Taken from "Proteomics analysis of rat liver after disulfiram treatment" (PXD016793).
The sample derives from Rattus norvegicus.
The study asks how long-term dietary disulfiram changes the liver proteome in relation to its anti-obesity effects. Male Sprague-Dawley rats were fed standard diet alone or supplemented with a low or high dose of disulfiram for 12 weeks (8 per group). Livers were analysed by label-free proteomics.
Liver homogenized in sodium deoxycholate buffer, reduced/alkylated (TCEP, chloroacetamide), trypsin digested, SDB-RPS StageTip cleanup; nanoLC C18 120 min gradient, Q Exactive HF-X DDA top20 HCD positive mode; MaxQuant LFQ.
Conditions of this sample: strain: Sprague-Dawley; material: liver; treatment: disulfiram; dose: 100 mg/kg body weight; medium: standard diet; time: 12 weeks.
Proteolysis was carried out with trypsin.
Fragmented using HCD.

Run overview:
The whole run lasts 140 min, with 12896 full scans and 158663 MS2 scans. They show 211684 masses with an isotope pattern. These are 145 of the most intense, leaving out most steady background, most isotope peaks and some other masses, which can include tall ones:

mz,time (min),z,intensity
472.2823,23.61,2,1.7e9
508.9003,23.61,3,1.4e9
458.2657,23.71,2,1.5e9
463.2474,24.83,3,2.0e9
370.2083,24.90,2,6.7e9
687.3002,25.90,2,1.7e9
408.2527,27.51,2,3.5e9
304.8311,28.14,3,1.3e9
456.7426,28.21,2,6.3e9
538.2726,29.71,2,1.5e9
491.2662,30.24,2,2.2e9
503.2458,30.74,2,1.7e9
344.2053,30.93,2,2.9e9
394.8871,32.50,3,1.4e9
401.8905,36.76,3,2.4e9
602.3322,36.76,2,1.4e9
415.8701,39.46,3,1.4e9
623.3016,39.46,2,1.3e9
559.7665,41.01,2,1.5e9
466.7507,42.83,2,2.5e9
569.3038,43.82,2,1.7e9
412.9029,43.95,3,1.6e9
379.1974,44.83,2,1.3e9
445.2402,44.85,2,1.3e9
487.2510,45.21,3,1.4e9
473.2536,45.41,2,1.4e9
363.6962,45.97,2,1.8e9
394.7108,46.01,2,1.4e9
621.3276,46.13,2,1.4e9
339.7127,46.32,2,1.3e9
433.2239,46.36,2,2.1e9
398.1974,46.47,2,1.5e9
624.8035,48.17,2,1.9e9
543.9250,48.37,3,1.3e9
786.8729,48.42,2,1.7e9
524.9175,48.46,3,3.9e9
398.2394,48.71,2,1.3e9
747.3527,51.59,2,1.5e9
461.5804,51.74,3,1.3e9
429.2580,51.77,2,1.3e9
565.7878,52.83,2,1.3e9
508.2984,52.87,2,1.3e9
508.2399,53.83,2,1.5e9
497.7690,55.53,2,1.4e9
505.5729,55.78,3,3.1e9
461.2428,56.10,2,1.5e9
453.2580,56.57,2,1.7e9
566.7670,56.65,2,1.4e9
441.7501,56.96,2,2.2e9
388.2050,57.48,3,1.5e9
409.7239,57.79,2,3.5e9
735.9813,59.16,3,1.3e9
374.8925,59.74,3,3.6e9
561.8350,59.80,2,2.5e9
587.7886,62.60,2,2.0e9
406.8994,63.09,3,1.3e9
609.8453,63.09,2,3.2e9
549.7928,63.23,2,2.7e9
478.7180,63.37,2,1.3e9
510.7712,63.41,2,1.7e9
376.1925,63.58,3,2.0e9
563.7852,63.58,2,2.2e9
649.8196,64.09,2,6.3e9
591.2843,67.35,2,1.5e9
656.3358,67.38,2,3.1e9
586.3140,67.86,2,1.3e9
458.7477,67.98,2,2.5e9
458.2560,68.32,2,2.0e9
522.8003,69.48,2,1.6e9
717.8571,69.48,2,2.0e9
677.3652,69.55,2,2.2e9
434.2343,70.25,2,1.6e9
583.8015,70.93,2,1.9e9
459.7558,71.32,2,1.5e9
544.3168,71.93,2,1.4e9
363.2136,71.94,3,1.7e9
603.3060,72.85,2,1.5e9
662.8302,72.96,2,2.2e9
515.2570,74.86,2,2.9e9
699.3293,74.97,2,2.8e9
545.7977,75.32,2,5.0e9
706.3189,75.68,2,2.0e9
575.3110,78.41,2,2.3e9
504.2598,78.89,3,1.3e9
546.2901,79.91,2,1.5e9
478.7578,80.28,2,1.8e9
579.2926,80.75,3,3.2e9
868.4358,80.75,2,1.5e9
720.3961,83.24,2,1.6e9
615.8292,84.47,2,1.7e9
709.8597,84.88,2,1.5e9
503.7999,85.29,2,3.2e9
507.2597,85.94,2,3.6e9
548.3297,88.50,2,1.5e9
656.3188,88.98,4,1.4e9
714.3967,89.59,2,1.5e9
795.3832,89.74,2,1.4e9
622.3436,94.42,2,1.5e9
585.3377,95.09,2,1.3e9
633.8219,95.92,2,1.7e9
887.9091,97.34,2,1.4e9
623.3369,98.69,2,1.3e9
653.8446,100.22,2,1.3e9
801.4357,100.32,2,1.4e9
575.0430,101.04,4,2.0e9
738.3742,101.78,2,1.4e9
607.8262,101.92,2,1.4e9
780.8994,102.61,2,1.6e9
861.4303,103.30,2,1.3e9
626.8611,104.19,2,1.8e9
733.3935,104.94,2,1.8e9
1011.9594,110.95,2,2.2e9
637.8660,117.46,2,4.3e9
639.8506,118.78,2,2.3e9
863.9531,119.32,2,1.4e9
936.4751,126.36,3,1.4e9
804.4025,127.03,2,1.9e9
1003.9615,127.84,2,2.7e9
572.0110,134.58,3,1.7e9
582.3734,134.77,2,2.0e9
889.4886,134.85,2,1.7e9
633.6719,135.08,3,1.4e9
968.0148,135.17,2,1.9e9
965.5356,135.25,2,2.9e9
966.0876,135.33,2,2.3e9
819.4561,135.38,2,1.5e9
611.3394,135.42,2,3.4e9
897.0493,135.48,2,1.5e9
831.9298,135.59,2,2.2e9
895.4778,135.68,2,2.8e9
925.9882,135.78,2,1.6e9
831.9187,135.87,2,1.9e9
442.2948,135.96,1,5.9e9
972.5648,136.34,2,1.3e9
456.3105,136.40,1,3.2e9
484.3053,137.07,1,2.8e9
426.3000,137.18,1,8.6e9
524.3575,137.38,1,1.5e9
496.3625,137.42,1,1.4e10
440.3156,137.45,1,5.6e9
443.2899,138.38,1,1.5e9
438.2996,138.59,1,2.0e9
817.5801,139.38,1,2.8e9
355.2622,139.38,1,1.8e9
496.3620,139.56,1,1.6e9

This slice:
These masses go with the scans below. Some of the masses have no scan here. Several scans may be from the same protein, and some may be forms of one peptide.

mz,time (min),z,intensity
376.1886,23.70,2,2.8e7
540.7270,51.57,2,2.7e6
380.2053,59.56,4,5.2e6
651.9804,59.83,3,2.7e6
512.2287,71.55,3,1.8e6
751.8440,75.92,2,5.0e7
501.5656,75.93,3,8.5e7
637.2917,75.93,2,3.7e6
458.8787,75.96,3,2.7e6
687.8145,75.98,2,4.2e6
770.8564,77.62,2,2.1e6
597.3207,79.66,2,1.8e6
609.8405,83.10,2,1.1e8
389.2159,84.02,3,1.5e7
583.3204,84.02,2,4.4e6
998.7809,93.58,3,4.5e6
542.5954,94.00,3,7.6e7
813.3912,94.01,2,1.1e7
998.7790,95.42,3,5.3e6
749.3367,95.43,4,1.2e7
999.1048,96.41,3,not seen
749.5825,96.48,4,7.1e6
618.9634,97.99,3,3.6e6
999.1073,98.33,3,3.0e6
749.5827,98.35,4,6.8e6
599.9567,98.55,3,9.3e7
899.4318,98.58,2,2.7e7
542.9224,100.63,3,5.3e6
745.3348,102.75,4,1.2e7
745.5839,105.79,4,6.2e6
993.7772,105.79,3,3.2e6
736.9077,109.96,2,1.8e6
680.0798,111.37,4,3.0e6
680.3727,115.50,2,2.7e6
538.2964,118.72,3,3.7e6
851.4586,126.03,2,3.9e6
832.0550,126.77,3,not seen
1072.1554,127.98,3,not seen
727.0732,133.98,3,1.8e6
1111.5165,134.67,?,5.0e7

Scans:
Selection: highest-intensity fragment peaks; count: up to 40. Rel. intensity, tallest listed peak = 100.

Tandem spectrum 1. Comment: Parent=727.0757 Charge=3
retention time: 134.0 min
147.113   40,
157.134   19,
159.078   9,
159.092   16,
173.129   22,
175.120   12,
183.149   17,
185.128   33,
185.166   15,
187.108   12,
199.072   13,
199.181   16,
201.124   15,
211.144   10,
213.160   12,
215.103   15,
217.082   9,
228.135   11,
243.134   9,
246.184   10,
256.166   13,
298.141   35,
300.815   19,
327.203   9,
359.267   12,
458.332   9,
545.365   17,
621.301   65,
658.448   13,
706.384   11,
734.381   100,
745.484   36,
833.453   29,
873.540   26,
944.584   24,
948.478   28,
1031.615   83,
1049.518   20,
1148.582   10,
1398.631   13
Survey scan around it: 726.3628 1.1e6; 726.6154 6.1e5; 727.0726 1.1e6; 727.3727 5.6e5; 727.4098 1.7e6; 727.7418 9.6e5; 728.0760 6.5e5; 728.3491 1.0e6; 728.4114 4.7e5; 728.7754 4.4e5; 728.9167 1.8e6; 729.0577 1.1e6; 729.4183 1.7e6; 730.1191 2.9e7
Fragment matches:
m/z 147.113: y1 +K
m/z 246.184: y2 +V
m/z 359.267: y3 +L
m/z 458.332: y4 +V
m/z 545.365: y5 +S
m/z 658.448: y6 +L
m/z 745.484: y7 +S
m/z 873.540: y8 +Q
m/z 944.584: y9 +A
m/z 1031.615: y10 +S
m/z 621.301: b6
m/z 734.381: b7 +I
m/z 833.453: b8 +V
m/z 948.478: b9 +D
m/z 1049.518: b10 +T
m/z 1148.582: b11 +V
m/z 706.384: a7
m/z 159.078: int SA
m/z 173.129: int TV-CO
m/z 183.149: int PL-CO
m/z 185.166: int IV-CO
m/z 187.108: int VS
m/z 199.072: int SE-H2O
m/z 201.124: int TV
m/z 211.144: int PL
m/z 213.160: int IV
m/z 215.103: int VD
m/z 217.082: int SE
Best hit: HSEGPLIVDTVSAQSLSVLVK
Chance of being right: 90%
From: Alanine--tRNA ligase, mitochondrial (Aars2, D3ZX08)

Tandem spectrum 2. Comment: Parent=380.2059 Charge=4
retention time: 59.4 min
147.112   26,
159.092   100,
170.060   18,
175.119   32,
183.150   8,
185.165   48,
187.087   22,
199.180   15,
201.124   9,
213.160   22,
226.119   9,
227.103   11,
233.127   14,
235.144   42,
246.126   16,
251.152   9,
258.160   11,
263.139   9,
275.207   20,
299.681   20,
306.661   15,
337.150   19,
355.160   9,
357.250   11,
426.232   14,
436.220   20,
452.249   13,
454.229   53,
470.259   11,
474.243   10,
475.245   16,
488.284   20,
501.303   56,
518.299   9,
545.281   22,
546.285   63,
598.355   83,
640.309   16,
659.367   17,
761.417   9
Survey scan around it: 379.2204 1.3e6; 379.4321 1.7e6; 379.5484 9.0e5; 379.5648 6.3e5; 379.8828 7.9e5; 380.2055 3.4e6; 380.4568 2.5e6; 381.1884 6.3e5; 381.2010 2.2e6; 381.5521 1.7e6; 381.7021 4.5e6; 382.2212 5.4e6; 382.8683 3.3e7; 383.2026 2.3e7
Fragment matches:
m/z 147.112: y1 +K
m/z 275.207: y2 +K
m/z 501.303: y4 +PE
m/z 251.152: y4 2+
m/z 598.355: y5 +P
m/z 299.681: y5 2+
m/z 761.417: y6 +Y
m/z 187.087: b3 2+ +EDK
m/z 355.160: b3-H2O
m/z 454.229: b4-H2O
m/z 640.309: b5-H2O
m/z 227.103: int PE
m/z 235.144: int VY-CO
m/z 263.139: int VY
m/z 452.249: int PPEK
m/z 159.092: imm. W
Best hit: EDKVWVYPPEKK
Chance of being right: 99%
From: Hemopexin (Hpx, P20059)

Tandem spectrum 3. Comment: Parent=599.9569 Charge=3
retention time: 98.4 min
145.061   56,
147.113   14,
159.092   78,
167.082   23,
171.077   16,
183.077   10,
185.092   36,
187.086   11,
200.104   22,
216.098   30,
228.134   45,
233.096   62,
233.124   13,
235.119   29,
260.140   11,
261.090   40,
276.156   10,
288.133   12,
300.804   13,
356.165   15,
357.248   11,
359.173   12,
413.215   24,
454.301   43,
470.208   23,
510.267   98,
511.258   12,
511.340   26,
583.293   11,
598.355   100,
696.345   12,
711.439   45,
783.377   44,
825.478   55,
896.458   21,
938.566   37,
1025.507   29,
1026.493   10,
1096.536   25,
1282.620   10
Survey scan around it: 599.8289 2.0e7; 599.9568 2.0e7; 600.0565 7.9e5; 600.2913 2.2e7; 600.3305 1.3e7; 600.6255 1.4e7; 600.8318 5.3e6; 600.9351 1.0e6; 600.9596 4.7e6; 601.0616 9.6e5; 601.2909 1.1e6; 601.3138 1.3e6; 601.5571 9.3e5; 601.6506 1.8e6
Fragment matches:
m/z 147.113: y1 +K
m/z 276.156: y2 +E
m/z 413.215: y3 +H
m/z 510.267: y4 +P
m/z 696.345: y5 +W
m/z 783.377: y6 +S
m/z 896.458: y7 +L
m/z 1025.507: y8 +E
m/z 1096.536: y9 +A
m/z 1282.620: y10 +W
m/z 145.061: b2 +SG
m/z 216.098: b3 +A
m/z 359.173: int ATW
m/z 159.092: imm. W
Best hit: SGAQATWAELSWPHEK
Chance of being right: 99%
From: Hemopexin (Hpx, P20059)
Another precursor seems to contribute: EMLNISGPPLK/2 at m/z 599.83, with b2 261.090, y3 357.248, y4 454.301, y6 598.355, y7 711.439, y8 825.478, y9 938.566

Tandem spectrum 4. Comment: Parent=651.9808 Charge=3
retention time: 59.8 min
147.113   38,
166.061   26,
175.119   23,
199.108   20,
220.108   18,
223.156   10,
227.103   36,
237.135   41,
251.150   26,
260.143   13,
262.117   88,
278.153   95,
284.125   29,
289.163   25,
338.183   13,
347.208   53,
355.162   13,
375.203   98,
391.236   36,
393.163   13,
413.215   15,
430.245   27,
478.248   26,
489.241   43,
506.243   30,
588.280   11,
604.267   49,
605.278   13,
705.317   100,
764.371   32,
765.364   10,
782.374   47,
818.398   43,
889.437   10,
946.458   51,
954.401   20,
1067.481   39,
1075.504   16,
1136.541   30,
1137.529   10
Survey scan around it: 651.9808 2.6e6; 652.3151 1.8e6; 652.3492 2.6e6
Fragment matches:
m/z 175.119: y1 +R
m/z 289.163: y2 +N
m/z 489.241: y4 +AE
m/z 604.267: y5 +D
m/z 705.317: y6 +T
m/z 818.398: y7 +L
m/z 889.437: y8 +A
m/z 946.458: y9 +G
m/z 1075.504: y10 +E
m/z 251.150: b2 +IH
m/z 338.183: b3 +S
m/z 782.374: b8
m/z 1136.541: b12
m/z 764.371: b8-H2O
m/z 223.156: a2
m/z 284.125: int PEG
m/z 355.162: int PEGA
Best hit: IHSVNSGSPEGALTDAENR
Chance of being right: 99%
From: Family with sequence similarity 114, member A1 (Fam114a1, A0A8I5ZXD6)

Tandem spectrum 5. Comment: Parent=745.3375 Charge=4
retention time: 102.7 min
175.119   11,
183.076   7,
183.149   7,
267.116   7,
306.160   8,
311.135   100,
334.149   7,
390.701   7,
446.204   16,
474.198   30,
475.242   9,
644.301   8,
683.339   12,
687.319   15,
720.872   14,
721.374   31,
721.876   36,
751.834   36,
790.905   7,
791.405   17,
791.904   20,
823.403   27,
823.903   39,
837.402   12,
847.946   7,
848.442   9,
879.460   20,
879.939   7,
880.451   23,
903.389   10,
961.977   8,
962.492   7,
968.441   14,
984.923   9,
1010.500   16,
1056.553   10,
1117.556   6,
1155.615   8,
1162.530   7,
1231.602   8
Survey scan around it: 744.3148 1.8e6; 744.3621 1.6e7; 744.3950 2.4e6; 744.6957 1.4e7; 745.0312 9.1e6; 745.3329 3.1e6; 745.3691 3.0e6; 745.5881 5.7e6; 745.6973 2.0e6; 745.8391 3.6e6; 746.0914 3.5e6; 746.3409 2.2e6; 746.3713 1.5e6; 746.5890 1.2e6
Fragment matches:
m/z 175.119: y1 +R
m/z 837.402: y6
m/z 968.441: y7 +M
m/z 1162.530: y9 +GH
m/z 751.834: y12 2+ +PEN
m/z 903.389: y15 2+ +STD
m/z 984.923: y16 2+ +Y
m/z 683.339: b5
m/z 390.701: b6 2+ +P
m/z 879.460: b7 +V
m/z 1010.500: b8 +M
Best hit: YKVEYPVMYSTDPENGHMFNC(cam)IQR
Chance of being right: 90%
From: Microsomal glutathione S-transferase 3 (Mgst3, D4ADS4)

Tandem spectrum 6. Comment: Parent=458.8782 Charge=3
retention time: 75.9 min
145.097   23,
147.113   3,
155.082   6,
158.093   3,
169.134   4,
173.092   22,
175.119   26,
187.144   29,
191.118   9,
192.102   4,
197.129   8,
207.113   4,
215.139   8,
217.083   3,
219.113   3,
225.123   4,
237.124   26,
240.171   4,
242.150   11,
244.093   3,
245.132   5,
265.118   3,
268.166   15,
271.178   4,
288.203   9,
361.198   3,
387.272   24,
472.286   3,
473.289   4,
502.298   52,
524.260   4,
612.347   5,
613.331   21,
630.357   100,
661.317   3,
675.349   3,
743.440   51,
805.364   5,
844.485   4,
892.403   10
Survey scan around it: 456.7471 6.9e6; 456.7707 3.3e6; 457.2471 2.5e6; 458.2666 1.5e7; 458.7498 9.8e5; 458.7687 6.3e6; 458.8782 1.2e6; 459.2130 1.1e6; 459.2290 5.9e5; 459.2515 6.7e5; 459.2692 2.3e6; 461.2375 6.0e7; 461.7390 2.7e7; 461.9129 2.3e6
Fragment matches:
m/z 175.119: y1 +R
m/z 361.198: y2 +W
m/z 524.260: y3 +Y
m/z 661.317: y4 +H
m/z 805.364: y6 +GS
m/z 892.403: y7 +S
m/z 265.118: b2 +TY
m/z 158.093: y1-NH3
m/z 237.124: a2
Best hit: TYAFSGSHYWR
Chance of being right: 95%
From: Hemopexin (Hpx, P20059)

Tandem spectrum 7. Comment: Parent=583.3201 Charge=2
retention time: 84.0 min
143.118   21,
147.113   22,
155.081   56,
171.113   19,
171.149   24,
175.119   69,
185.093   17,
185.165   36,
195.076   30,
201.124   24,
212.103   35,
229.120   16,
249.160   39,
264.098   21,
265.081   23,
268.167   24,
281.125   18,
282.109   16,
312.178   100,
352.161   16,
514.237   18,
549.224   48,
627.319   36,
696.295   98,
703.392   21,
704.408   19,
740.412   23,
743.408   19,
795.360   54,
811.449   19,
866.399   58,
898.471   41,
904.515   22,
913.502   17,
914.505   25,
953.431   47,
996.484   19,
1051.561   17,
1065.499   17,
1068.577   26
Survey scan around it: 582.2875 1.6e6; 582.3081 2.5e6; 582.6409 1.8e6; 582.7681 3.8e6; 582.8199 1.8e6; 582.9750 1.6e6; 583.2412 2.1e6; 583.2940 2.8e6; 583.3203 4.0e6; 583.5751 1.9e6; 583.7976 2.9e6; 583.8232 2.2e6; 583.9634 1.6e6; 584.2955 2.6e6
Fragment matches:
m/z 175.119: y1 +R
m/z 312.178: y2 +H
m/z 514.237: y4 +SD
m/z 627.319: y5 +L
m/z 740.412: y6 +L
m/z 811.449: y7 +A
m/z 898.471: y8 +S
m/z 1068.577: y10 +GL
m/z 155.081: b2 +PG
m/z 268.167: b3 +L
m/z 1051.561: y10-NH3
Best hit: PGLSALLSDHR
Chance of being right: 99%
From: Hemopexin (Hpx, P20059)

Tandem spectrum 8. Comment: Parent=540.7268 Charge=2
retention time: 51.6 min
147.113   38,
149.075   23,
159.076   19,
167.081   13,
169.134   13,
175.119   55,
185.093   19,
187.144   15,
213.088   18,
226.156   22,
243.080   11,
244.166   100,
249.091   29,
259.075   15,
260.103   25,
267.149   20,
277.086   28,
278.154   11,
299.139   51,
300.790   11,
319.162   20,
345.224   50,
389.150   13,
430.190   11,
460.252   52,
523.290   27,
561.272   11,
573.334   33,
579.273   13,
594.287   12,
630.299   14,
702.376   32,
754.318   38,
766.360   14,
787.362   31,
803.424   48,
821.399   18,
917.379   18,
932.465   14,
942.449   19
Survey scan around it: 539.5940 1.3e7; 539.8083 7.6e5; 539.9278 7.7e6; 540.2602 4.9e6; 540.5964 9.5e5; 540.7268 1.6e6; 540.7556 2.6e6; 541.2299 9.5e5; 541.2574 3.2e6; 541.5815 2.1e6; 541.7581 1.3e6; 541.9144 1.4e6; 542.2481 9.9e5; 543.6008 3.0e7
Fragment matches:
m/z 147.113: y1 +K
m/z 319.162: y3 +GN(deam)
m/z 594.287: y5 +FQ
m/z 754.318: y6 +C(cam)
m/z 917.379: y7 +Y
m/z 430.190: y4-NH3
m/z 299.139: a2
Best hit: YYC(cam)FQGN(deam)K
Chance of being right: 98%
From: Hemopexin (Hpx, P20059)

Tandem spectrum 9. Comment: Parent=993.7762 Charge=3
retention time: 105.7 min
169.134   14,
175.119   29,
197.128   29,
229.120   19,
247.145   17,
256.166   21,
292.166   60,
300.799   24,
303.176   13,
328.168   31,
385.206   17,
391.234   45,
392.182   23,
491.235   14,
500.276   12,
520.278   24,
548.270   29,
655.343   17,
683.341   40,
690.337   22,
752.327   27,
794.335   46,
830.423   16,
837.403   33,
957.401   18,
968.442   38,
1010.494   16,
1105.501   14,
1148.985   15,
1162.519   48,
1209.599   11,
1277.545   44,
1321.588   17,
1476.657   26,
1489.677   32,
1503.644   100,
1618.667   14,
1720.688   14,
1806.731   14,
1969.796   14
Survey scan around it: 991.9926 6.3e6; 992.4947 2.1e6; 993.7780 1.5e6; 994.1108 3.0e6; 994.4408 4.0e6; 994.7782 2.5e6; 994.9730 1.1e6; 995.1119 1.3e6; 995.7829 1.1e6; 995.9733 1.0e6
Against scan 5, the neutral mass is about 0.99 Da heavier. Recurring here: that scan's b5, b8, y1, y6, y7 and y9. Shifted by that mass, divided by the ion's charge: scan 5's y12 2+ to 752.327.
Fragment matches:
m/z 175.119: y1 +R
m/z 303.176: y2 +Q
m/z 690.337: y5 +NC(cam)I
m/z 837.403: y6 +F
m/z 968.442: y7 +M
m/z 1105.501: y8 +H
m/z 1162.519: y9 +G
m/z 1277.545: y10 +N(deam)
m/z 1503.644: y12 +PE
m/z 752.327: y12 2+
m/z 1618.667: y13 +D
m/z 1806.731: y15 +ST
m/z 1969.796: y16 +Y
m/z 1148.985: y19 2+ +PVM
m/z 292.166: b2 +YK
m/z 391.234: b3 +V
m/z 520.278: b4 +E
m/z 683.341: b5 +Y
m/z 1010.494: b8 +PVM
m/z 1476.657: b12
m/z 655.343: a5
m/z 169.134: int PV-CO
m/z 197.128: int PV
m/z 229.120: int VE
m/z 328.168: int PVM
m/z 392.182: int VEY
m/z 491.235: int YPVM
Best hit: YKVEYPVMYSTDPEN(deam)GHMFNC(cam)IQR
Chance of being right: 98%
From: Microsomal glutathione S-transferase 3 (Mgst3, D4ADS4)

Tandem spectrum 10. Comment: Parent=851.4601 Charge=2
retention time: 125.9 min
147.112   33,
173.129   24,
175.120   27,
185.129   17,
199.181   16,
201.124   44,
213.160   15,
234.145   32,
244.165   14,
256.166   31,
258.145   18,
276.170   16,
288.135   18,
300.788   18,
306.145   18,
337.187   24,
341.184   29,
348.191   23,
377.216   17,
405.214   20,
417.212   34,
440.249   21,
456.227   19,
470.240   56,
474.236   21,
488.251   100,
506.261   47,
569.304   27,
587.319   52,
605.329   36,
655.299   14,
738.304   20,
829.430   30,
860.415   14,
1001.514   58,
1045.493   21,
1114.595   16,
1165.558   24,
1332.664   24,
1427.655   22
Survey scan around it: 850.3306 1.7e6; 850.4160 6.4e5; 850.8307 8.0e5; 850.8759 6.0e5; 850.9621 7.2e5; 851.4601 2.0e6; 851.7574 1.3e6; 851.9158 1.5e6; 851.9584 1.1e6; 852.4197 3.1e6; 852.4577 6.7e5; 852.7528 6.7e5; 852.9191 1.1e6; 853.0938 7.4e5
Fragment matches:
m/z 147.112: y1 +K
m/z 1001.514: y9
m/z 1114.595: y10 +L
m/z 1332.664: y12 +SM
m/z 256.166: b3 +AAI
m/z 587.319: b6 +LSM
m/z 569.304: b6-H2O
Best hit: AAILSMLPEEEVAVTK selected as M+1
Chance of being right: 80%
Also possible: something unlisted [20%]
From: Tetratricopeptide repeat protein 39B (Ttc39b, D3ZC96), if the peptide is right

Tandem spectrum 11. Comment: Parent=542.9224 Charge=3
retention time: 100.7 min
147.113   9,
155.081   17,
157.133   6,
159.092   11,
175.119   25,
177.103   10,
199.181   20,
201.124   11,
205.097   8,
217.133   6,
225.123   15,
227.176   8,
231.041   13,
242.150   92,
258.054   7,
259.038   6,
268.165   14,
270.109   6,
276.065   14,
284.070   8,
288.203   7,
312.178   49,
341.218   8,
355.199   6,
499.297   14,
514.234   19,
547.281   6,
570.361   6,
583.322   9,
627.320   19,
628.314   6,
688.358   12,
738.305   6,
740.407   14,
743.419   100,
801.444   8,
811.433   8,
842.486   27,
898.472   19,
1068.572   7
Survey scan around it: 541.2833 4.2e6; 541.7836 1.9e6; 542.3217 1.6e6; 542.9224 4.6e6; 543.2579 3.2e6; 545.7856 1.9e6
Against scan 7, this peptide measures about 461.12 Da heavier. Shared peaks include that scan's y1, y2, y4, y5, y6, y7, y8 and y10.
Fragment matches:
m/z 175.119: y1 +R
m/z 312.178: y2 +H
m/z 514.234: y4 +SD
m/z 627.320: y5 +L
m/z 740.407: y6 +L
m/z 811.433: y7 +A
m/z 898.472: y8 +S
m/z 1068.572: y10 +GL
m/z 583.322: y11 2+ +P
m/z 276.065: b2 +C(cam)N(deam)
m/z 205.097: y3-H2O 2+
m/z 258.054: b2-H2O
m/z 259.038: b2-NH3
m/z 268.165: int PGL
m/z 270.109: int DPG
m/z 355.199: int PGLS
Best hit: C(cam)N(deam)ADPGLSALLSDHR
Chance of being right: 99%
From: Hemopexin (Hpx, P20059)

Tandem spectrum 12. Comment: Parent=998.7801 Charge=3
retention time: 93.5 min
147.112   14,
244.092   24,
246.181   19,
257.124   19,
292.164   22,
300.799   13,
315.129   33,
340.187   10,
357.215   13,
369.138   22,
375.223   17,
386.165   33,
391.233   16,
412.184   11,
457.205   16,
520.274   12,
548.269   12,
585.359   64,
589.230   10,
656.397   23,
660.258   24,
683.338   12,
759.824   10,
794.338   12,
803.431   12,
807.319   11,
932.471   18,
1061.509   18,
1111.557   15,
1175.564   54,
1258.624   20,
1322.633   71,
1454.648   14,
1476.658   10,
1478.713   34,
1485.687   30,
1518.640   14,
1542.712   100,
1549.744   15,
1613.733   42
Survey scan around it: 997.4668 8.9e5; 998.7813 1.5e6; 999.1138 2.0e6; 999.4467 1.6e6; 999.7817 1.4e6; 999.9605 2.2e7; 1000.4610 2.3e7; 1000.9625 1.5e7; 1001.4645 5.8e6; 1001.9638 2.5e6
Against scan 9, this peptide measures about 15.01 Da heavier. The peaks in common include that scan's b2, b3, b4, b5 and b12. Shifted by that mass, divided by the ion's charge: scan 9's y12 to 1518.640, y12 2+ to 759.824.
Fragment matches:
m/z 1518.640: y12
m/z 759.824: y12 2+
m/z 292.164: b2 +YK
m/z 391.233: b3 +V
m/z 520.274: b4 +E
m/z 683.338: b5 +Y
m/z 1476.658: b12
m/z 1454.648: y12-CH4SO
Best hit: YKVEYPVMYSTDPENGHM(ox)FNC(cam)IQR
Chance of being right: 60%
Also possible: something unlisted [40%]
From: Microsomal glutathione S-transferase 3 (Mgst3, D4ADS4), if the peptide is right

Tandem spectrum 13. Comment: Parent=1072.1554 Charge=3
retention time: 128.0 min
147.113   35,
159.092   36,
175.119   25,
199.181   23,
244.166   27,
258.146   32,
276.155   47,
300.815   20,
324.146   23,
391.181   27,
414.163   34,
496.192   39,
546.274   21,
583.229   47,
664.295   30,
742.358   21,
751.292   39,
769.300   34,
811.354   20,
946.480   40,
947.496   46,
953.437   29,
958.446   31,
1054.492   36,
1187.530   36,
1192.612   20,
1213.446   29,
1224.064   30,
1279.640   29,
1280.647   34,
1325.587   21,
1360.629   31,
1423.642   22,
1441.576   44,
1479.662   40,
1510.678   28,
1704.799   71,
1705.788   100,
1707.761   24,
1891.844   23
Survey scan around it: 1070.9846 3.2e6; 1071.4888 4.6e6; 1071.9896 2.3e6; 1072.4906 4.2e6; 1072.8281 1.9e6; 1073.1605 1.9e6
Fragment matches:
m/z 147.113: y1 +K
m/z 276.155: y2 +E
m/z 391.181: y3 +D
m/z 664.295: y5 +SW
m/z 811.354: y6 +F
m/z 953.437: y8 +AA
m/z 1325.587: y12
m/z 1479.662: y14 +GP
m/z 1704.799: y16 +PQ
m/z 496.192: b4
m/z 583.229: b5 +S
m/z 769.300: b6 +W
m/z 1187.530: b10
m/z 1510.678: b12 +HW
m/z 258.146: y2-H2O
m/z 751.292: b6-H2O
m/z 324.146: int WH
m/z 159.092: imm. W
m/z 1705.788: y16 iso1
Best hit: DGWHSWPIAHHWPQGPSAVDAAFSWDEK
Chance of being right: 90%
From: Hemopexin (Hpx, P20059)

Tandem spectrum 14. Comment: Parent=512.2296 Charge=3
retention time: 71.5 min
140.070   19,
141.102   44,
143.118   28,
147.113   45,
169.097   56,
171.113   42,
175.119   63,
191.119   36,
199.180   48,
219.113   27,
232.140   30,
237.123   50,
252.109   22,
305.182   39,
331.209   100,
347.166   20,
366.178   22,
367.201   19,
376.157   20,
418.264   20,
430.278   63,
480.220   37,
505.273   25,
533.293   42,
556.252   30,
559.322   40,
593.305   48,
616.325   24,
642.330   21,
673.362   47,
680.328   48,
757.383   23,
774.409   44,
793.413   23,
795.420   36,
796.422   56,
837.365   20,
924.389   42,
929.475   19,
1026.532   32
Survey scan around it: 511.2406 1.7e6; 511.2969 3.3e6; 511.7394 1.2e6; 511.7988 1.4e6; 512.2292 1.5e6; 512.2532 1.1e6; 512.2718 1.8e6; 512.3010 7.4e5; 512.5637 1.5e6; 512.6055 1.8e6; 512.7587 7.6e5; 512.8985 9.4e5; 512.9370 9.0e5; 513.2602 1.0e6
Fragment matches:
m/z 175.119: y1 +R
m/z 556.252: y3 +YW(diox)
m/z 837.365: y6 +GSH
m/z 924.389: y7 +S
Best hit: GATYAFSGSHYW(diox)R
Chance of being right: 40%
Also possible: something unlisted [60%]
From: Hemopexin (Hpx, P20059), if the peptide is right

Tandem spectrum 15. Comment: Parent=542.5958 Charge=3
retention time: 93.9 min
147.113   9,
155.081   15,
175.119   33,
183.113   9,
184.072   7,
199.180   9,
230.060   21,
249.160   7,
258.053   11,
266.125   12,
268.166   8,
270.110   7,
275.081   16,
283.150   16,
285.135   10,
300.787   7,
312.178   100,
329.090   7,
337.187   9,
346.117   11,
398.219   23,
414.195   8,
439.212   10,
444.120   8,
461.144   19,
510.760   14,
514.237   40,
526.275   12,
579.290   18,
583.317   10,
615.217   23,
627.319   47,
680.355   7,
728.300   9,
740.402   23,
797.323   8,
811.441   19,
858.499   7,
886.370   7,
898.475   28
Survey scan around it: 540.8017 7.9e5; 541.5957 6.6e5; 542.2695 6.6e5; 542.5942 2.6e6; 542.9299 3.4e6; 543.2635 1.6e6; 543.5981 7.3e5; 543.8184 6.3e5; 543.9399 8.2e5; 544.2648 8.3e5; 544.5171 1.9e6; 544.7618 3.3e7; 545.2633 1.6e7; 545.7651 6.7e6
Relative to scan 11, this peptide measures about 0.98 Da lighter. Shared peaks include that scan's y1, y2, y4, y5, y6, y7, y8 and y11 2+. Moved by the same mass: scan 11's b2 to 275.081.
Fragment matches:
m/z 175.119: y1 +R
m/z 312.178: y2 +H
m/z 514.237: y4 +SD
m/z 627.319: y5 +L
m/z 740.402: y6 +L
m/z 811.441: y7 +A
m/z 898.475: y8 +S
m/z 583.317: y11 2+ +PGL
m/z 275.081: b2 +C(cam)N
m/z 346.117: b3 +A
m/z 461.144: b4 +D
m/z 615.217: b6 +PG
m/z 728.300: b7 +L
m/z 886.370: b9 +SA
m/z 526.275: y10-NH3 2+
m/z 258.053: b2-NH3
m/z 329.090: b3-NH3
m/z 444.120: b4-NH3
m/z 797.323: b8-H2O
m/z 155.081: int PG
m/z 268.166: int PGL
m/z 270.110: int DPG
Best hit: C(cam)NADPGLSALLSDHR
Chance of being right: 99%
From: Hemopexin (Hpx, P20059)

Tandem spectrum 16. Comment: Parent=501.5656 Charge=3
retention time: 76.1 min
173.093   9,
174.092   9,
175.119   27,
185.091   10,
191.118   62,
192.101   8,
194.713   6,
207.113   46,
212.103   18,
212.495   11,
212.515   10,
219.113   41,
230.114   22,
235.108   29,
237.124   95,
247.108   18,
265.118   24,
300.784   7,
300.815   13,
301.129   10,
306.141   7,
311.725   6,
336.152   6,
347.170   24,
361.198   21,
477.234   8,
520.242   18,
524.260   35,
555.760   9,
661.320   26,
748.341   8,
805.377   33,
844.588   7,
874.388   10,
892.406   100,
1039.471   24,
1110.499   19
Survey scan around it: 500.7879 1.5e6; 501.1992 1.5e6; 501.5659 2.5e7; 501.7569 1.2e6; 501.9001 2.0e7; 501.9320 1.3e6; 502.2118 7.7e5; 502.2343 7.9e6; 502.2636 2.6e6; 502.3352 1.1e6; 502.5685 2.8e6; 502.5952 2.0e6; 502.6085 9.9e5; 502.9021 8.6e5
Compared with scan 6, this peptide measures about 128.06 Da heavier. The two peak together, so the shorter may have broken off the longer in the ion source. The peaks in common include that scan's y1, y2, y3, y4, y6 and y7.
Fragment matches:
m/z 175.119: y1 +R
m/z 361.198: y2 +W
m/z 524.260: y3 +Y
m/z 661.320: y4 +H
m/z 805.377: y6 +GS
m/z 892.406: y7 +S
m/z 1039.471: y8 +F
m/z 520.242: y8 2+
m/z 1110.499: y9 +A
m/z 555.760: y9 2+
m/z 230.114: b3 +GAT
m/z 874.388: y7-H2O
m/z 212.103: b3-H2O
m/z 173.093: int AT
m/z 191.118: int AF-CO
m/z 207.113: int YA-CO
m/z 219.113: int AF
m/z 235.108: int YA
m/z 237.124: int TY-CO
m/z 247.108: int TY-H2O
m/z 265.118: int TY
m/z 301.129: int HY
m/z 336.152: int ATY
Best hit: GATYAFSGSHYWR
Chance of being right: 99%
From: Hemopexin (Hpx, P20059)

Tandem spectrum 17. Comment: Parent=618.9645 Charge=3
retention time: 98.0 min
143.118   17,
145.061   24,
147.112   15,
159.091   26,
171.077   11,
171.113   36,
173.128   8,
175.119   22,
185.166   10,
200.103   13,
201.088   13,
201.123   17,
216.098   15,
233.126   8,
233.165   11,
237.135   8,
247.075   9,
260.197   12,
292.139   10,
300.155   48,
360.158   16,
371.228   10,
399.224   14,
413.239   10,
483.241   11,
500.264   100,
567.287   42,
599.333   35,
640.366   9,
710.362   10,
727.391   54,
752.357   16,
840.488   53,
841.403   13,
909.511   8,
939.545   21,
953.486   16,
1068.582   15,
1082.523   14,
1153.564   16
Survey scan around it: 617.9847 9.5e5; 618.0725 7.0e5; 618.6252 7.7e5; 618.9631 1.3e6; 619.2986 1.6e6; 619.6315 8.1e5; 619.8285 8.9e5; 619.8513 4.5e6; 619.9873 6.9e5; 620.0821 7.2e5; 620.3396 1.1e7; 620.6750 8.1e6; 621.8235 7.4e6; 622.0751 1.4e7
Fragment matches:
m/z 147.112: y1 +K
m/z 567.287: y4 +PH(cam)E
m/z 953.486: y7 +LSW
m/z 1082.523: y8 +E
m/z 1153.564: y9 +A
m/z 145.061: b2 +SG
m/z 216.098: b3 +A
m/z 159.091: imm. W
Best hit: SGAQATWAELSWPH(cam)EK
Chance of being right: 35%
Also possible: something unlisted [65%]
From: Hemopexin (Hpx, P20059), if the peptide is right

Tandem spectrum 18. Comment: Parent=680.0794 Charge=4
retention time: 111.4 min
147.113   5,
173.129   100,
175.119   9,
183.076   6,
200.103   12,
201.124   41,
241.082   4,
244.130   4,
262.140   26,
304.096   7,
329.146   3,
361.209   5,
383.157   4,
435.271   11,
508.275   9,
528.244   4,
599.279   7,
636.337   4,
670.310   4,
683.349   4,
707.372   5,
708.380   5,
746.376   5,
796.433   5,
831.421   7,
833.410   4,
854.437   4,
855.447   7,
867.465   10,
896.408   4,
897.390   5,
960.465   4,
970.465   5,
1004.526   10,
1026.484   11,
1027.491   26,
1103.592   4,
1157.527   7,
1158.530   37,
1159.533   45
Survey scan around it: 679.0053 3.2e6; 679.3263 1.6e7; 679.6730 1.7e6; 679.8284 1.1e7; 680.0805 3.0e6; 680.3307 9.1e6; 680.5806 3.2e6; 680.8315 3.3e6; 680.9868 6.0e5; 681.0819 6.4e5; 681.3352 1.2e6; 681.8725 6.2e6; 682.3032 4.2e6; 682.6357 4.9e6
Fragment matches:
m/z 175.119: y1 +R
m/z 683.349: y5
m/z 796.433: y6 +L
m/z 867.465: y7 +A
m/z 1004.526: y8 +H
m/z 1103.592: y9 +V
m/z 746.376: y12 2+ +C(cam)LD
m/z 831.421: y14 2+ +GL
m/z 960.465: y16 2+ +EE
m/z 200.103: b2 +AQ
m/z 528.244: b5 +QAE
m/z 599.279: b6 +A
m/z 670.310: b7 +A
m/z 183.076: b2-NH3
Best hit: AQQAEAAQEEGLC(cam)LDVHALEELHR
Chance of being right: 99%
From: Alanine--tRNA ligase, mitochondrial (Aars2, D3ZX08)
Another precursor seems to contribute: TVMGDFAQFVDK/2 at m/z 679.33, with y1 147.113, b2 201.124, y2 262.140, y3 361.209, y4 508.275, y5 636.337, y6 707.372, y7 854.437, y9 1026.484, y10 1157.527

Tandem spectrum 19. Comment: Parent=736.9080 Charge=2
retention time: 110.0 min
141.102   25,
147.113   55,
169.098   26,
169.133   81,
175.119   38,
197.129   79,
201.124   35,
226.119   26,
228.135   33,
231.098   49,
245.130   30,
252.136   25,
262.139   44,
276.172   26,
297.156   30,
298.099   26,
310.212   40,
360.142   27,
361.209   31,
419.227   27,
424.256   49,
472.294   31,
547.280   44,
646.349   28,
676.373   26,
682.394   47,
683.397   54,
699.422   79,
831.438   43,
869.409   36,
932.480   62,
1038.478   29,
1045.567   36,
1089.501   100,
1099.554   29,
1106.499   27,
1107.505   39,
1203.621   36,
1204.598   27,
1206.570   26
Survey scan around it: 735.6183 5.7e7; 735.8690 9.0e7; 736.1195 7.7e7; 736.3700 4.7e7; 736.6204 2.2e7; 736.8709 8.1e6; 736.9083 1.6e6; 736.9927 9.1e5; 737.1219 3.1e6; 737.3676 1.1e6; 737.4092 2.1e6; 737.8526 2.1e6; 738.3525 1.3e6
Fragment matches:
m/z 147.113: y1 +K
m/z 419.227: y4 +NTG
m/z 547.280: y5 +Q
m/z 646.349: y6 +V
m/z 831.438: y8 +NA
m/z 932.480: y9 +T
m/z 1045.567: y10 +L
m/z 1203.621: y12 +SA
m/z 1099.554: y11-NH3
Best hit: GVLSALTNAVQNTGK
Chance of being right: 99%
From: Family with sequence similarity 114, member A1 (Fam114a1, A0A8I5ZXD6)

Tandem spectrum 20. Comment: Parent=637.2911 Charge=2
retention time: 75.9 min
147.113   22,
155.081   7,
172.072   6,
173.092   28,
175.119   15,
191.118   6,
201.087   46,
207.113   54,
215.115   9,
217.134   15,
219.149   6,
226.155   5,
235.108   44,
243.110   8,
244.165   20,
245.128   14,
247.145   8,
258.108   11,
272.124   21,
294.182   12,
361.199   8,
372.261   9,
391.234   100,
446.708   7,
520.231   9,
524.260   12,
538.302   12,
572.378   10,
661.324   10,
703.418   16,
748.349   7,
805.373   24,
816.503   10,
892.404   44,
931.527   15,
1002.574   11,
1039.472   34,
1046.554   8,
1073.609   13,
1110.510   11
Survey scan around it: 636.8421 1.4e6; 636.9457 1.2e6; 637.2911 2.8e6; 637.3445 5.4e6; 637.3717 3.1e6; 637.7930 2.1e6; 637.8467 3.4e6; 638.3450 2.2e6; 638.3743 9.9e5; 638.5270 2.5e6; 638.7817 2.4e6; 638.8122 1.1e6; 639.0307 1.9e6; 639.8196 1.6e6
Against scan 6, this peptide measures about 101.05 Da lighter. The two peak together, so the shorter may have broken off the longer in the ion source. Recurring here: that scan's y1, y2, y3, y4, y6 and y7.
Fragment matches:
m/z 175.119: y1 +R
m/z 361.199: y2 +W
m/z 524.260: y3 +Y
m/z 661.324: y4 +H
m/z 748.349: y5 +S
m/z 805.373: y6 +G
m/z 892.404: y7 +S
m/z 446.708: y7 2+
m/z 1039.472: y8 +F
m/z 1110.510: y9 +A
m/z 235.108: b2 +YA
m/z 207.113: a2
Best hit: YAFSGSHYWR
Chance of being right: 99%
From: Hemopexin (Hpx, P20059)

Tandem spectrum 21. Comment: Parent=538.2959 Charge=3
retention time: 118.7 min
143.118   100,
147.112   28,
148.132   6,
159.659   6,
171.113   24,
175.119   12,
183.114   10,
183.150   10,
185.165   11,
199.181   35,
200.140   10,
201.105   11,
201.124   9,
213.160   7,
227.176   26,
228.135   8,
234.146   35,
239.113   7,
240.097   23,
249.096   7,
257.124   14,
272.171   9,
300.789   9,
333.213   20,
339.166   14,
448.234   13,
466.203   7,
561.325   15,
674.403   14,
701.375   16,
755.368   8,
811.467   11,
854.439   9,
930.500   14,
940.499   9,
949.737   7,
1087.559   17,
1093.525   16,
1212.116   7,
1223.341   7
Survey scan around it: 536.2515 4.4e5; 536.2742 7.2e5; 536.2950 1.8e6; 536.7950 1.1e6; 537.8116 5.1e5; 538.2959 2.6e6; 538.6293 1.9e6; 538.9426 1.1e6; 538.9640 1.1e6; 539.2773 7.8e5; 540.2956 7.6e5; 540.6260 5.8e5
Fragment matches:
m/z 147.112: y1 +K
m/z 234.146: y2 +S
m/z 333.213: y3 +V
m/z 448.234: y4 +D
m/z 561.325: y5 +L
m/z 674.403: y6 +I
m/z 811.467: y7 +H
m/z 940.499: y8 +E
m/z 1087.559: y9 +F
m/z 171.113: b2 +AV
m/z 143.118: a2
m/z 199.181: int IL-CO
m/z 200.140: int VQ-CO
m/z 227.176: int IL
m/z 228.135: int VQ
m/z 257.124: int QQ
Best hit: AVQQVFEHILDVSK
Chance of being right: 99%
From: Complement C2 (C2, A0A8J8YKQ8)

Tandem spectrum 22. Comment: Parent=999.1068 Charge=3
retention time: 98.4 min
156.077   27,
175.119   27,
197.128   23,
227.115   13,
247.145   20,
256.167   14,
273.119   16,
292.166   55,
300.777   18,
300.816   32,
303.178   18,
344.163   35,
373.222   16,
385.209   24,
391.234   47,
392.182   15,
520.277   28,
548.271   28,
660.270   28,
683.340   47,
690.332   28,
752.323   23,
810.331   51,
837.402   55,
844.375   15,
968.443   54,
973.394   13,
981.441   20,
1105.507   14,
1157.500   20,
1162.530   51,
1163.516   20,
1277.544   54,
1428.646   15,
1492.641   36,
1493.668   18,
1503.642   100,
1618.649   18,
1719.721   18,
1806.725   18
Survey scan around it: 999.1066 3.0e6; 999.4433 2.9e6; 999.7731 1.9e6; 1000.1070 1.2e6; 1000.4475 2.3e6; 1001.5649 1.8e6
Compared with scan 9, the neutral mass is about 15.99 Da heavier. Shared peaks include scan 9's y7, y8, y9, y10, y12, y12 2+, y13 and y15. Shifted by that mass: that scan's b12 to 1492.641.
Fragment matches:
m/z 175.119: y1 +R
m/z 303.178: y2 +Q
m/z 690.332: y5 +NC(cam)I
m/z 837.402: y6 +F
m/z 968.443: y7 +M
m/z 1105.507: y8 +H
m/z 1162.530: y9 +G
m/z 1277.544: y10 +N(deam)
m/z 1503.642: y12 +PE
m/z 752.323: y12 2+
m/z 1618.649: y13 +D
m/z 1719.721: y14 +T
m/z 1806.725: y15 +S
m/z 292.166: b2 +YK
m/z 391.234: b3 +V
m/z 520.277: b4 +E
m/z 683.340: b5 +Y
m/z 1492.641: b12
m/z 373.222: b3-H2O
m/z 197.128: int PV
m/z 344.163: int PVM(ox)
m/z 392.182: int VEY
Best hit: YKVEYPVM(ox)YSTDPEN(deam)GHMFNC(cam)IQR
Chance of being right: 90%
Also possible: YKVEYP(ox)VMYSTDPEN(deam)GHMFNC(cam)IQR [5%]
From: Microsomal glutathione S-transferase 3 (Mgst3, D4ADS4)

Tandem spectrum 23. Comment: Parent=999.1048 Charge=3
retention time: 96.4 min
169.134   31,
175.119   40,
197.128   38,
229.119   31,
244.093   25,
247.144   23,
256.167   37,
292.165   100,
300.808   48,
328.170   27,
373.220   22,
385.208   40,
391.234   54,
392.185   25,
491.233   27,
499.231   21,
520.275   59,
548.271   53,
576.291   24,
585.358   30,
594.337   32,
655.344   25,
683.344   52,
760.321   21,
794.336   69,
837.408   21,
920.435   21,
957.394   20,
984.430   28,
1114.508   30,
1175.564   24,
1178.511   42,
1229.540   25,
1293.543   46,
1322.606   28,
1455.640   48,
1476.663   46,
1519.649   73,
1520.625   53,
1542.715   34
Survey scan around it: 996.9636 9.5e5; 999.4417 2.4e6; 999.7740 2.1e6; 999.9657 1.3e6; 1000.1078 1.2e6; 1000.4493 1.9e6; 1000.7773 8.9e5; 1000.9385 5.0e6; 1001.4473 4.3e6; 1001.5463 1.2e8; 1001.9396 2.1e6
Same precursor as scan 22, but 2 min earlier. A modification may sit on another residue here, which would move the fragments between the two sites. Shared peaks include that scan's b2, b3, b4, b5, y1 and y6.
Fragment matches:
m/z 175.119: y1 +R
m/z 576.291: y4 +C(cam)IQ
m/z 837.408: y6 +FN
m/z 984.430: y7 +M(ox)
m/z 1178.511: y9 +GH
m/z 1293.543: y10 +N(deam)
m/z 1519.649: y12 +PE
m/z 760.321: y12 2+
m/z 292.165: b2 +YK
m/z 391.234: b3 +V
m/z 520.275: b4 +E
m/z 683.344: b5 +Y
m/z 1476.663: b12
m/z 920.435: y7-CH4SO
m/z 1455.640: y12-CH4SO
m/z 1229.540: y20-H2O 2+
m/z 373.220: b3-H2O
m/z 655.344: a5
m/z 169.134: int PV-CO
m/z 197.128: int PV
m/z 229.119: int VE
m/z 328.170: int PVM
m/z 491.233: int YPVM
Best hit: YKVEYPVMYSTDPEN(deam)GHM(ox)FNC(cam)IQR
Chance of being right: 90%
From: Microsomal glutathione S-transferase 3 (Mgst3, D4ADS4)

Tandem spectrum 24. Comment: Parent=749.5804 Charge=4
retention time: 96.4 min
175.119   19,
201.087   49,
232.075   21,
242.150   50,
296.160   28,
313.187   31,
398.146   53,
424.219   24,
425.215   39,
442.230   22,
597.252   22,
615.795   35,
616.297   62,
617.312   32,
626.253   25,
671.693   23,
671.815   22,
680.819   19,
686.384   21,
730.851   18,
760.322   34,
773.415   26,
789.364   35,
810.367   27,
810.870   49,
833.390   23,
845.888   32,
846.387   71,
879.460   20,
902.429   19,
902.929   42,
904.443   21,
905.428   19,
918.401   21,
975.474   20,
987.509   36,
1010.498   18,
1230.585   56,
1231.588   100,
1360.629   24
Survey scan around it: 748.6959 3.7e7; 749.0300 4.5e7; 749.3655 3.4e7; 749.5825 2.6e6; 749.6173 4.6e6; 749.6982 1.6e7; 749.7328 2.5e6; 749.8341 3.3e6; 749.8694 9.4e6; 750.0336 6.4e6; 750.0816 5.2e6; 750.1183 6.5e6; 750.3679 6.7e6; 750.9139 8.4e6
Fragment matches:
m/z 175.119: y1 +R
m/z 760.322: y12 2+
m/z 879.460: b7
m/z 1010.498: b8 +M
Best hit: YKVEYPVMYSTDPEN(deam)GHM(ox)FNC(cam)IQR
Chance of being right: 30%
Also possible: something unlisted [70%]
From: Microsomal glutathione S-transferase 3 (Mgst3, D4ADS4), if the peptide is right

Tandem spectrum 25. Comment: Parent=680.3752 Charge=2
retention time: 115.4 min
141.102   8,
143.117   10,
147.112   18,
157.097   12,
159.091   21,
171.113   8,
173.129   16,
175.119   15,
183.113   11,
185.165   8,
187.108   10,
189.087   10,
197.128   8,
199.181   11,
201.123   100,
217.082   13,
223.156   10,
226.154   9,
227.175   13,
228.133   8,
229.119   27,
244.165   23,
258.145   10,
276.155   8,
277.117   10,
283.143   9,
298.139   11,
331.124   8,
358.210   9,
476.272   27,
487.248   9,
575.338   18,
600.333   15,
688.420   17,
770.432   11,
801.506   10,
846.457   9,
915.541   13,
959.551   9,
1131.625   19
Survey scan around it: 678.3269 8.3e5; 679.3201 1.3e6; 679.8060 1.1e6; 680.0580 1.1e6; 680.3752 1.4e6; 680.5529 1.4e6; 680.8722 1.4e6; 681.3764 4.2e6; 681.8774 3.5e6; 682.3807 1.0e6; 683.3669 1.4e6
Fragment matches:
m/z 147.112: y1 +K
m/z 276.155: y2 +E
m/z 476.272: y4 +TV
m/z 575.338: y5 +V
m/z 688.420: y6 +L
m/z 801.506: y7 +L
m/z 915.541: y8 +N
m/z 1131.625: y10 +SE
m/z 229.119: b2 +DL
m/z 258.145: y2-H2O
m/z 298.139: b3-H2O
m/z 201.123: a2
m/z 189.087: int SE-CO
m/z 199.181: int LL-CO
m/z 217.082: int SE
m/z 227.175: int LL
m/z 228.133: int NL
m/z 331.124: int SEN
Best hit: DLSENLLVTVEK
Chance of being right: 99%
From: Tetratricopeptide repeat protein 39B (Ttc39b, D3ZC96)

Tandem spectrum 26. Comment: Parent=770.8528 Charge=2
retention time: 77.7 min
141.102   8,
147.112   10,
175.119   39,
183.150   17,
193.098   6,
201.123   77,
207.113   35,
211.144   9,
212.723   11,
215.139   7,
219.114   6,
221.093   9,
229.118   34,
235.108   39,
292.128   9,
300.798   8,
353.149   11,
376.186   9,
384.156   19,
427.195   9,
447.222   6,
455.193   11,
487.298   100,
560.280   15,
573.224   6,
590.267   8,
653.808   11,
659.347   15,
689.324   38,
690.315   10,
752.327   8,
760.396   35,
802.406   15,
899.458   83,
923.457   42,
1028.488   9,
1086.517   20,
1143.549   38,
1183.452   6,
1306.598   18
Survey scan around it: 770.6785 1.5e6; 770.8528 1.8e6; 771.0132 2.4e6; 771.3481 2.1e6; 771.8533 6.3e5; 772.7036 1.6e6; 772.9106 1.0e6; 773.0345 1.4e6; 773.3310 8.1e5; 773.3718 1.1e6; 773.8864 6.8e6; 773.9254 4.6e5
Fragment matches:
m/z 175.119: y1 +R
m/z 487.298: y4 +PSK
m/z 659.347: y6 +GD
m/z 760.396: y7 +T
m/z 923.457: y8 +Y
m/z 1086.517: y9 +Y
m/z 1143.549: y10 +G
m/z 1306.598: y11 +Y
m/z 653.808: y11 2+
m/z 689.324: y12 2+ +A
m/z 235.108: b2 +YA
m/z 455.193: b4 +YG
m/z 207.113: a2
m/z 427.195: a4
m/z 193.098: int YG-CO
m/z 221.093: int YG
m/z 292.128: int AYG
m/z 384.156: int YGY
Best hit: YAYGYYTGDPSKR
Chance of being right: 90%
From: Microsomal glutathione S-transferase 3 (Mgst3, D4ADS4)

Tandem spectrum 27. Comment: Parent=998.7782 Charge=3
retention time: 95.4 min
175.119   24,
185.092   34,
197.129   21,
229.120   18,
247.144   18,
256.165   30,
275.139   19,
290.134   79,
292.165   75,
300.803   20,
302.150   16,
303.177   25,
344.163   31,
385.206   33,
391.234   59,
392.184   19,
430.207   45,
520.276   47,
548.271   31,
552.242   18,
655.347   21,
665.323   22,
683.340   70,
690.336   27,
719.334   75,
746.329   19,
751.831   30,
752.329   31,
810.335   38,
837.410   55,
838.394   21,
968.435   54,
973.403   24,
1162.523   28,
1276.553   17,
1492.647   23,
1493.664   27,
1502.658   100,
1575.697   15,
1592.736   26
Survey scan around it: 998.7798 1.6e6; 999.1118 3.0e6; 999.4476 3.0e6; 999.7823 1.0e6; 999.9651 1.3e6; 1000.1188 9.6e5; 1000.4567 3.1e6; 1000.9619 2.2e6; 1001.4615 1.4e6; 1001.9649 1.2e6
Relative to scan 23, this peptide measures about 0.98 Da lighter. The peaks in common include scan 23's b2, b3, b4, b5, y1 and y6.
Fragment matches:
m/z 175.119: y1 +R
m/z 303.177: y2 +Q
m/z 690.336: y5 +NC(cam)I
m/z 837.410: y6 +F
m/z 968.435: y7 +M
m/z 1162.523: y9 +GH
m/z 1276.553: y10 +N
m/z 1502.658: y12 +PE
m/z 751.831: y12 2+
m/z 292.165: b2 +YK
m/z 391.234: b3 +V
m/z 520.276: b4 +E
m/z 683.340: b5 +Y
m/z 1492.647: b12
m/z 275.139: b2-NH3
m/z 665.323: b5-H2O
m/z 655.347: a5
m/z 197.129: int PV
m/z 229.120: int VE
m/z 344.163: int PVM(ox)
m/z 392.184: int VEY
m/z 752.329: y12 2+ iso1
Best hit: YKVEYPVM(ox)YSTDPENGHMFNC(cam)IQR
Chance of being right: 99%
From: Microsomal glutathione S-transferase 3 (Mgst3, D4ADS4)

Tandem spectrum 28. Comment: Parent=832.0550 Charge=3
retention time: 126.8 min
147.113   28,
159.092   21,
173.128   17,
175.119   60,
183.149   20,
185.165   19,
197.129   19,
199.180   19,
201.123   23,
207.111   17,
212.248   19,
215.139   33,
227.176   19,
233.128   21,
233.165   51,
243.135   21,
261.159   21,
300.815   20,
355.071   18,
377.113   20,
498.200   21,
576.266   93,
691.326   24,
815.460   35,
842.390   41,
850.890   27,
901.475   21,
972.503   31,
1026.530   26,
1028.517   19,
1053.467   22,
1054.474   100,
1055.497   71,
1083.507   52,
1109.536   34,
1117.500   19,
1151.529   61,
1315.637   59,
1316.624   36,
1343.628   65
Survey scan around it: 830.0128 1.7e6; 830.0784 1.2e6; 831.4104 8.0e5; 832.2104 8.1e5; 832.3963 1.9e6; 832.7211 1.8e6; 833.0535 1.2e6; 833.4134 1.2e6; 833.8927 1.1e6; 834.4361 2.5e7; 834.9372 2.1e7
Fragment matches:
m/z 175.119: y1 +R
m/z 842.390: y7
m/z 1054.474: y9 +PD
m/z 1151.529: y10 +P
m/z 576.266: y10 2+
m/z 1053.467: y18 2+
m/z 1117.500: y19 2+ +Q
m/z 261.159: b2 +LF
m/z 1083.507: b9
m/z 1343.628: b11 +PY
m/z 233.165: a2
m/z 1315.637: a11
Best hit: LFQEEFPGIPYPPDAAVEC(cam)HR with a sodium ion in place of a proton (+21.982 Da) (unlocalised)
Chance of being right: 40%
Also possible: something unlisted [60%]
From: Hemopexin (Hpx, P20059), if the peptide is right

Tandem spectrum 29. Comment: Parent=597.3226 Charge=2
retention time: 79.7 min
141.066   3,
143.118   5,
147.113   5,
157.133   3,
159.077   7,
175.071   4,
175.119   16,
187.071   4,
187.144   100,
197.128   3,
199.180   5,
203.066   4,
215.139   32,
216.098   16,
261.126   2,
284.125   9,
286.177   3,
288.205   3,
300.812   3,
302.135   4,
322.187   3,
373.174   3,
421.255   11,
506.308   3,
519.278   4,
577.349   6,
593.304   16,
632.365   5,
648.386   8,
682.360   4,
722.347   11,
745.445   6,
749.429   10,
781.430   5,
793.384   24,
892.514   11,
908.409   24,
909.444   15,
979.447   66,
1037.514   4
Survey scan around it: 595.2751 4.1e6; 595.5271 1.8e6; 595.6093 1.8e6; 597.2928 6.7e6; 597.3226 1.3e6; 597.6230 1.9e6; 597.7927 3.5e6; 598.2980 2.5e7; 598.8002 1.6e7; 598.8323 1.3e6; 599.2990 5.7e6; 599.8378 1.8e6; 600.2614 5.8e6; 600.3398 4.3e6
Fragment matches:
m/z 147.113: y1 +K
m/z 519.278: y4 +KED
m/z 632.365: y5 +I
m/z 745.445: y6 +L
m/z 892.514: y7 +F
m/z 203.066: b2 +DS
m/z 302.135: b3 +V
m/z 373.174: y3-H2O
m/z 284.125: b3-H2O
m/z 175.071: a2
Best hit: DSVFLIKEDK
Chance of being right: 90%
From: Hemopexin (Hpx, P20059)

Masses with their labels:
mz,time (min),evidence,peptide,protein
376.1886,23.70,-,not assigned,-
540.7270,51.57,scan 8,YYC(cam)FQGN(deam)K,Hpx
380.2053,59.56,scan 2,EDKVWVYPPEKK,Hpx
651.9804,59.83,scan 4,IHSVNSGSPEGALTDAENR,Fam114a1
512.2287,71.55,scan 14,GATYAFSGSHYW(diox)R (only a guess),"Hpx, if the peptide is right"
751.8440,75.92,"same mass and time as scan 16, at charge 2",GATYAFSGSHYWR,Hpx
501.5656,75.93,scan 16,GATYAFSGSHYWR,Hpx
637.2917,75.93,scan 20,YAFSGSHYWR,Hpx
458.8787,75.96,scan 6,TYAFSGSHYWR,Hpx
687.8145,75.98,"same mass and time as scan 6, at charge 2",TYAFSGSHYWR,Hpx
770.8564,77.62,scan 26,YAYGYYTGDPSKR,Mgst3
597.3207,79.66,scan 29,DSVFLIKEDK,Hpx
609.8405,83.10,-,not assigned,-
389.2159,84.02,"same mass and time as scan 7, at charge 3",PGLSALLSDHR,Hpx
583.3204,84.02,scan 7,PGLSALLSDHR,Hpx
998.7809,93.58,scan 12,YKVEYPVMYSTDPENGHM(ox)FNC(cam)IQR (uncertain),"Mgst3, if the peptide is right"
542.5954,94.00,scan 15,C(cam)NADPGLSALLSDHR,Hpx
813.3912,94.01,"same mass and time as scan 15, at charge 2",C(cam)NADPGLSALLSDHR,Hpx
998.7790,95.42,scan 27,YKVEYPVM(ox)YSTDPENGHMFNC(cam)IQR,Mgst3
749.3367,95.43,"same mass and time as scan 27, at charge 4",YKVEYPVM(ox)YSTDPENGHMFNC(cam)IQR,Mgst3
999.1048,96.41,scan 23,YKVEYPVMYSTDPEN(deam)GHM(ox)FNC(cam)IQR,Mgst3
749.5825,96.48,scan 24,YKVEYPVMYSTDPEN(deam)GHM(ox)FNC(cam)IQR (only a guess),"Mgst3, if the peptide is right"
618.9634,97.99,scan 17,SGAQATWAELSWPH(cam)EK (only a guess),"Hpx, if the peptide is right"
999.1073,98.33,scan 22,YKVEYPVM(ox)YSTDPEN(deam)GHMFNC(cam)IQR (site uncertain),Mgst3
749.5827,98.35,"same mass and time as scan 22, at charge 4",YKVEYPVM(ox)YSTDPEN(deam)GHMFNC(cam)IQR (site uncertain),Mgst3
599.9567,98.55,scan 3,SGAQATWAELSWPHEK,Hpx
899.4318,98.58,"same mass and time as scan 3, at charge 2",SGAQATWAELSWPHEK,Hpx
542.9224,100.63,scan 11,C(cam)N(deam)ADPGLSALLSDHR,Hpx
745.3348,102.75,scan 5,YKVEYPVMYSTDPENGHMFNC(cam)IQR,Mgst3
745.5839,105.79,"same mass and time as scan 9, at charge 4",YKVEYPVMYSTDPEN(deam)GHMFNC(cam)IQR,Mgst3
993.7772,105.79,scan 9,YKVEYPVMYSTDPEN(deam)GHMFNC(cam)IQR,Mgst3
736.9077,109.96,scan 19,GVLSALTNAVQNTGK,Fam114a1
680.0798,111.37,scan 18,AQQAEAAQEEGLC(cam)LDVHALEELHR,Aars2
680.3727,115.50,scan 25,DLSENLLVTVEK,Ttc39b
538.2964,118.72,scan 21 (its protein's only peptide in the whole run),AVQQVFEHILDVSK,Complement C2 (A0A8J8YKQ8) (rests on one peptide)
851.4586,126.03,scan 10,AAILSMLPEEEVAVTK selected as M+1 (uncertain),"Ttc39b, if the peptide is right"
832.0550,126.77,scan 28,"LFQEEFPGIPYPPDAAVEC(cam)HR, carrying a sodium ion in place of a proton (+21.982 Da) at an undetermined site (only a guess)","Hpx, if the peptide is right"
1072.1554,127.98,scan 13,DGWHSWPIAHHWPQGPSAVDAAFSWDEK,Hpx
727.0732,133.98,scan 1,HSEGPLIVDTVSAQSLSVLVK,Aars2
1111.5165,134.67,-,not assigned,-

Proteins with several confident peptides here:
- Scans 1 and 18: 2 peptides of Alanine--tRNA ligase, mitochondrial (Aars2, D3ZX08). These scans cover residues 481-504 and 878-898 of its 985 residues.
- Scans 2, 3, 6, 7, 8, 11, 13, 15, 16, 20 and 29: 10 peptides of Hemopexin (Hpx, P20059). These scans cover residues 105-123, 197-204, 255-282, 288-315 and 385-400 of its 460 residues. Scans 14, 17 and 28 may belong here too.
- Scans 4 and 19: 2 peptides of Family with sequence similarity 114, member A1 (Fam114a1, A0A8I5ZXD6). These scans cover residues 179-197 and 225-239 of its 586 residues.
- Scans 5, 9, 22, 23, 26 and 27: 2 peptides of Microsomal glutathione S-transferase 3 (Mgst3, D4ADS4). These scans cover residues 105-128 and 169-181 of its 221 residues. Scans 12 and 24 may belong here too.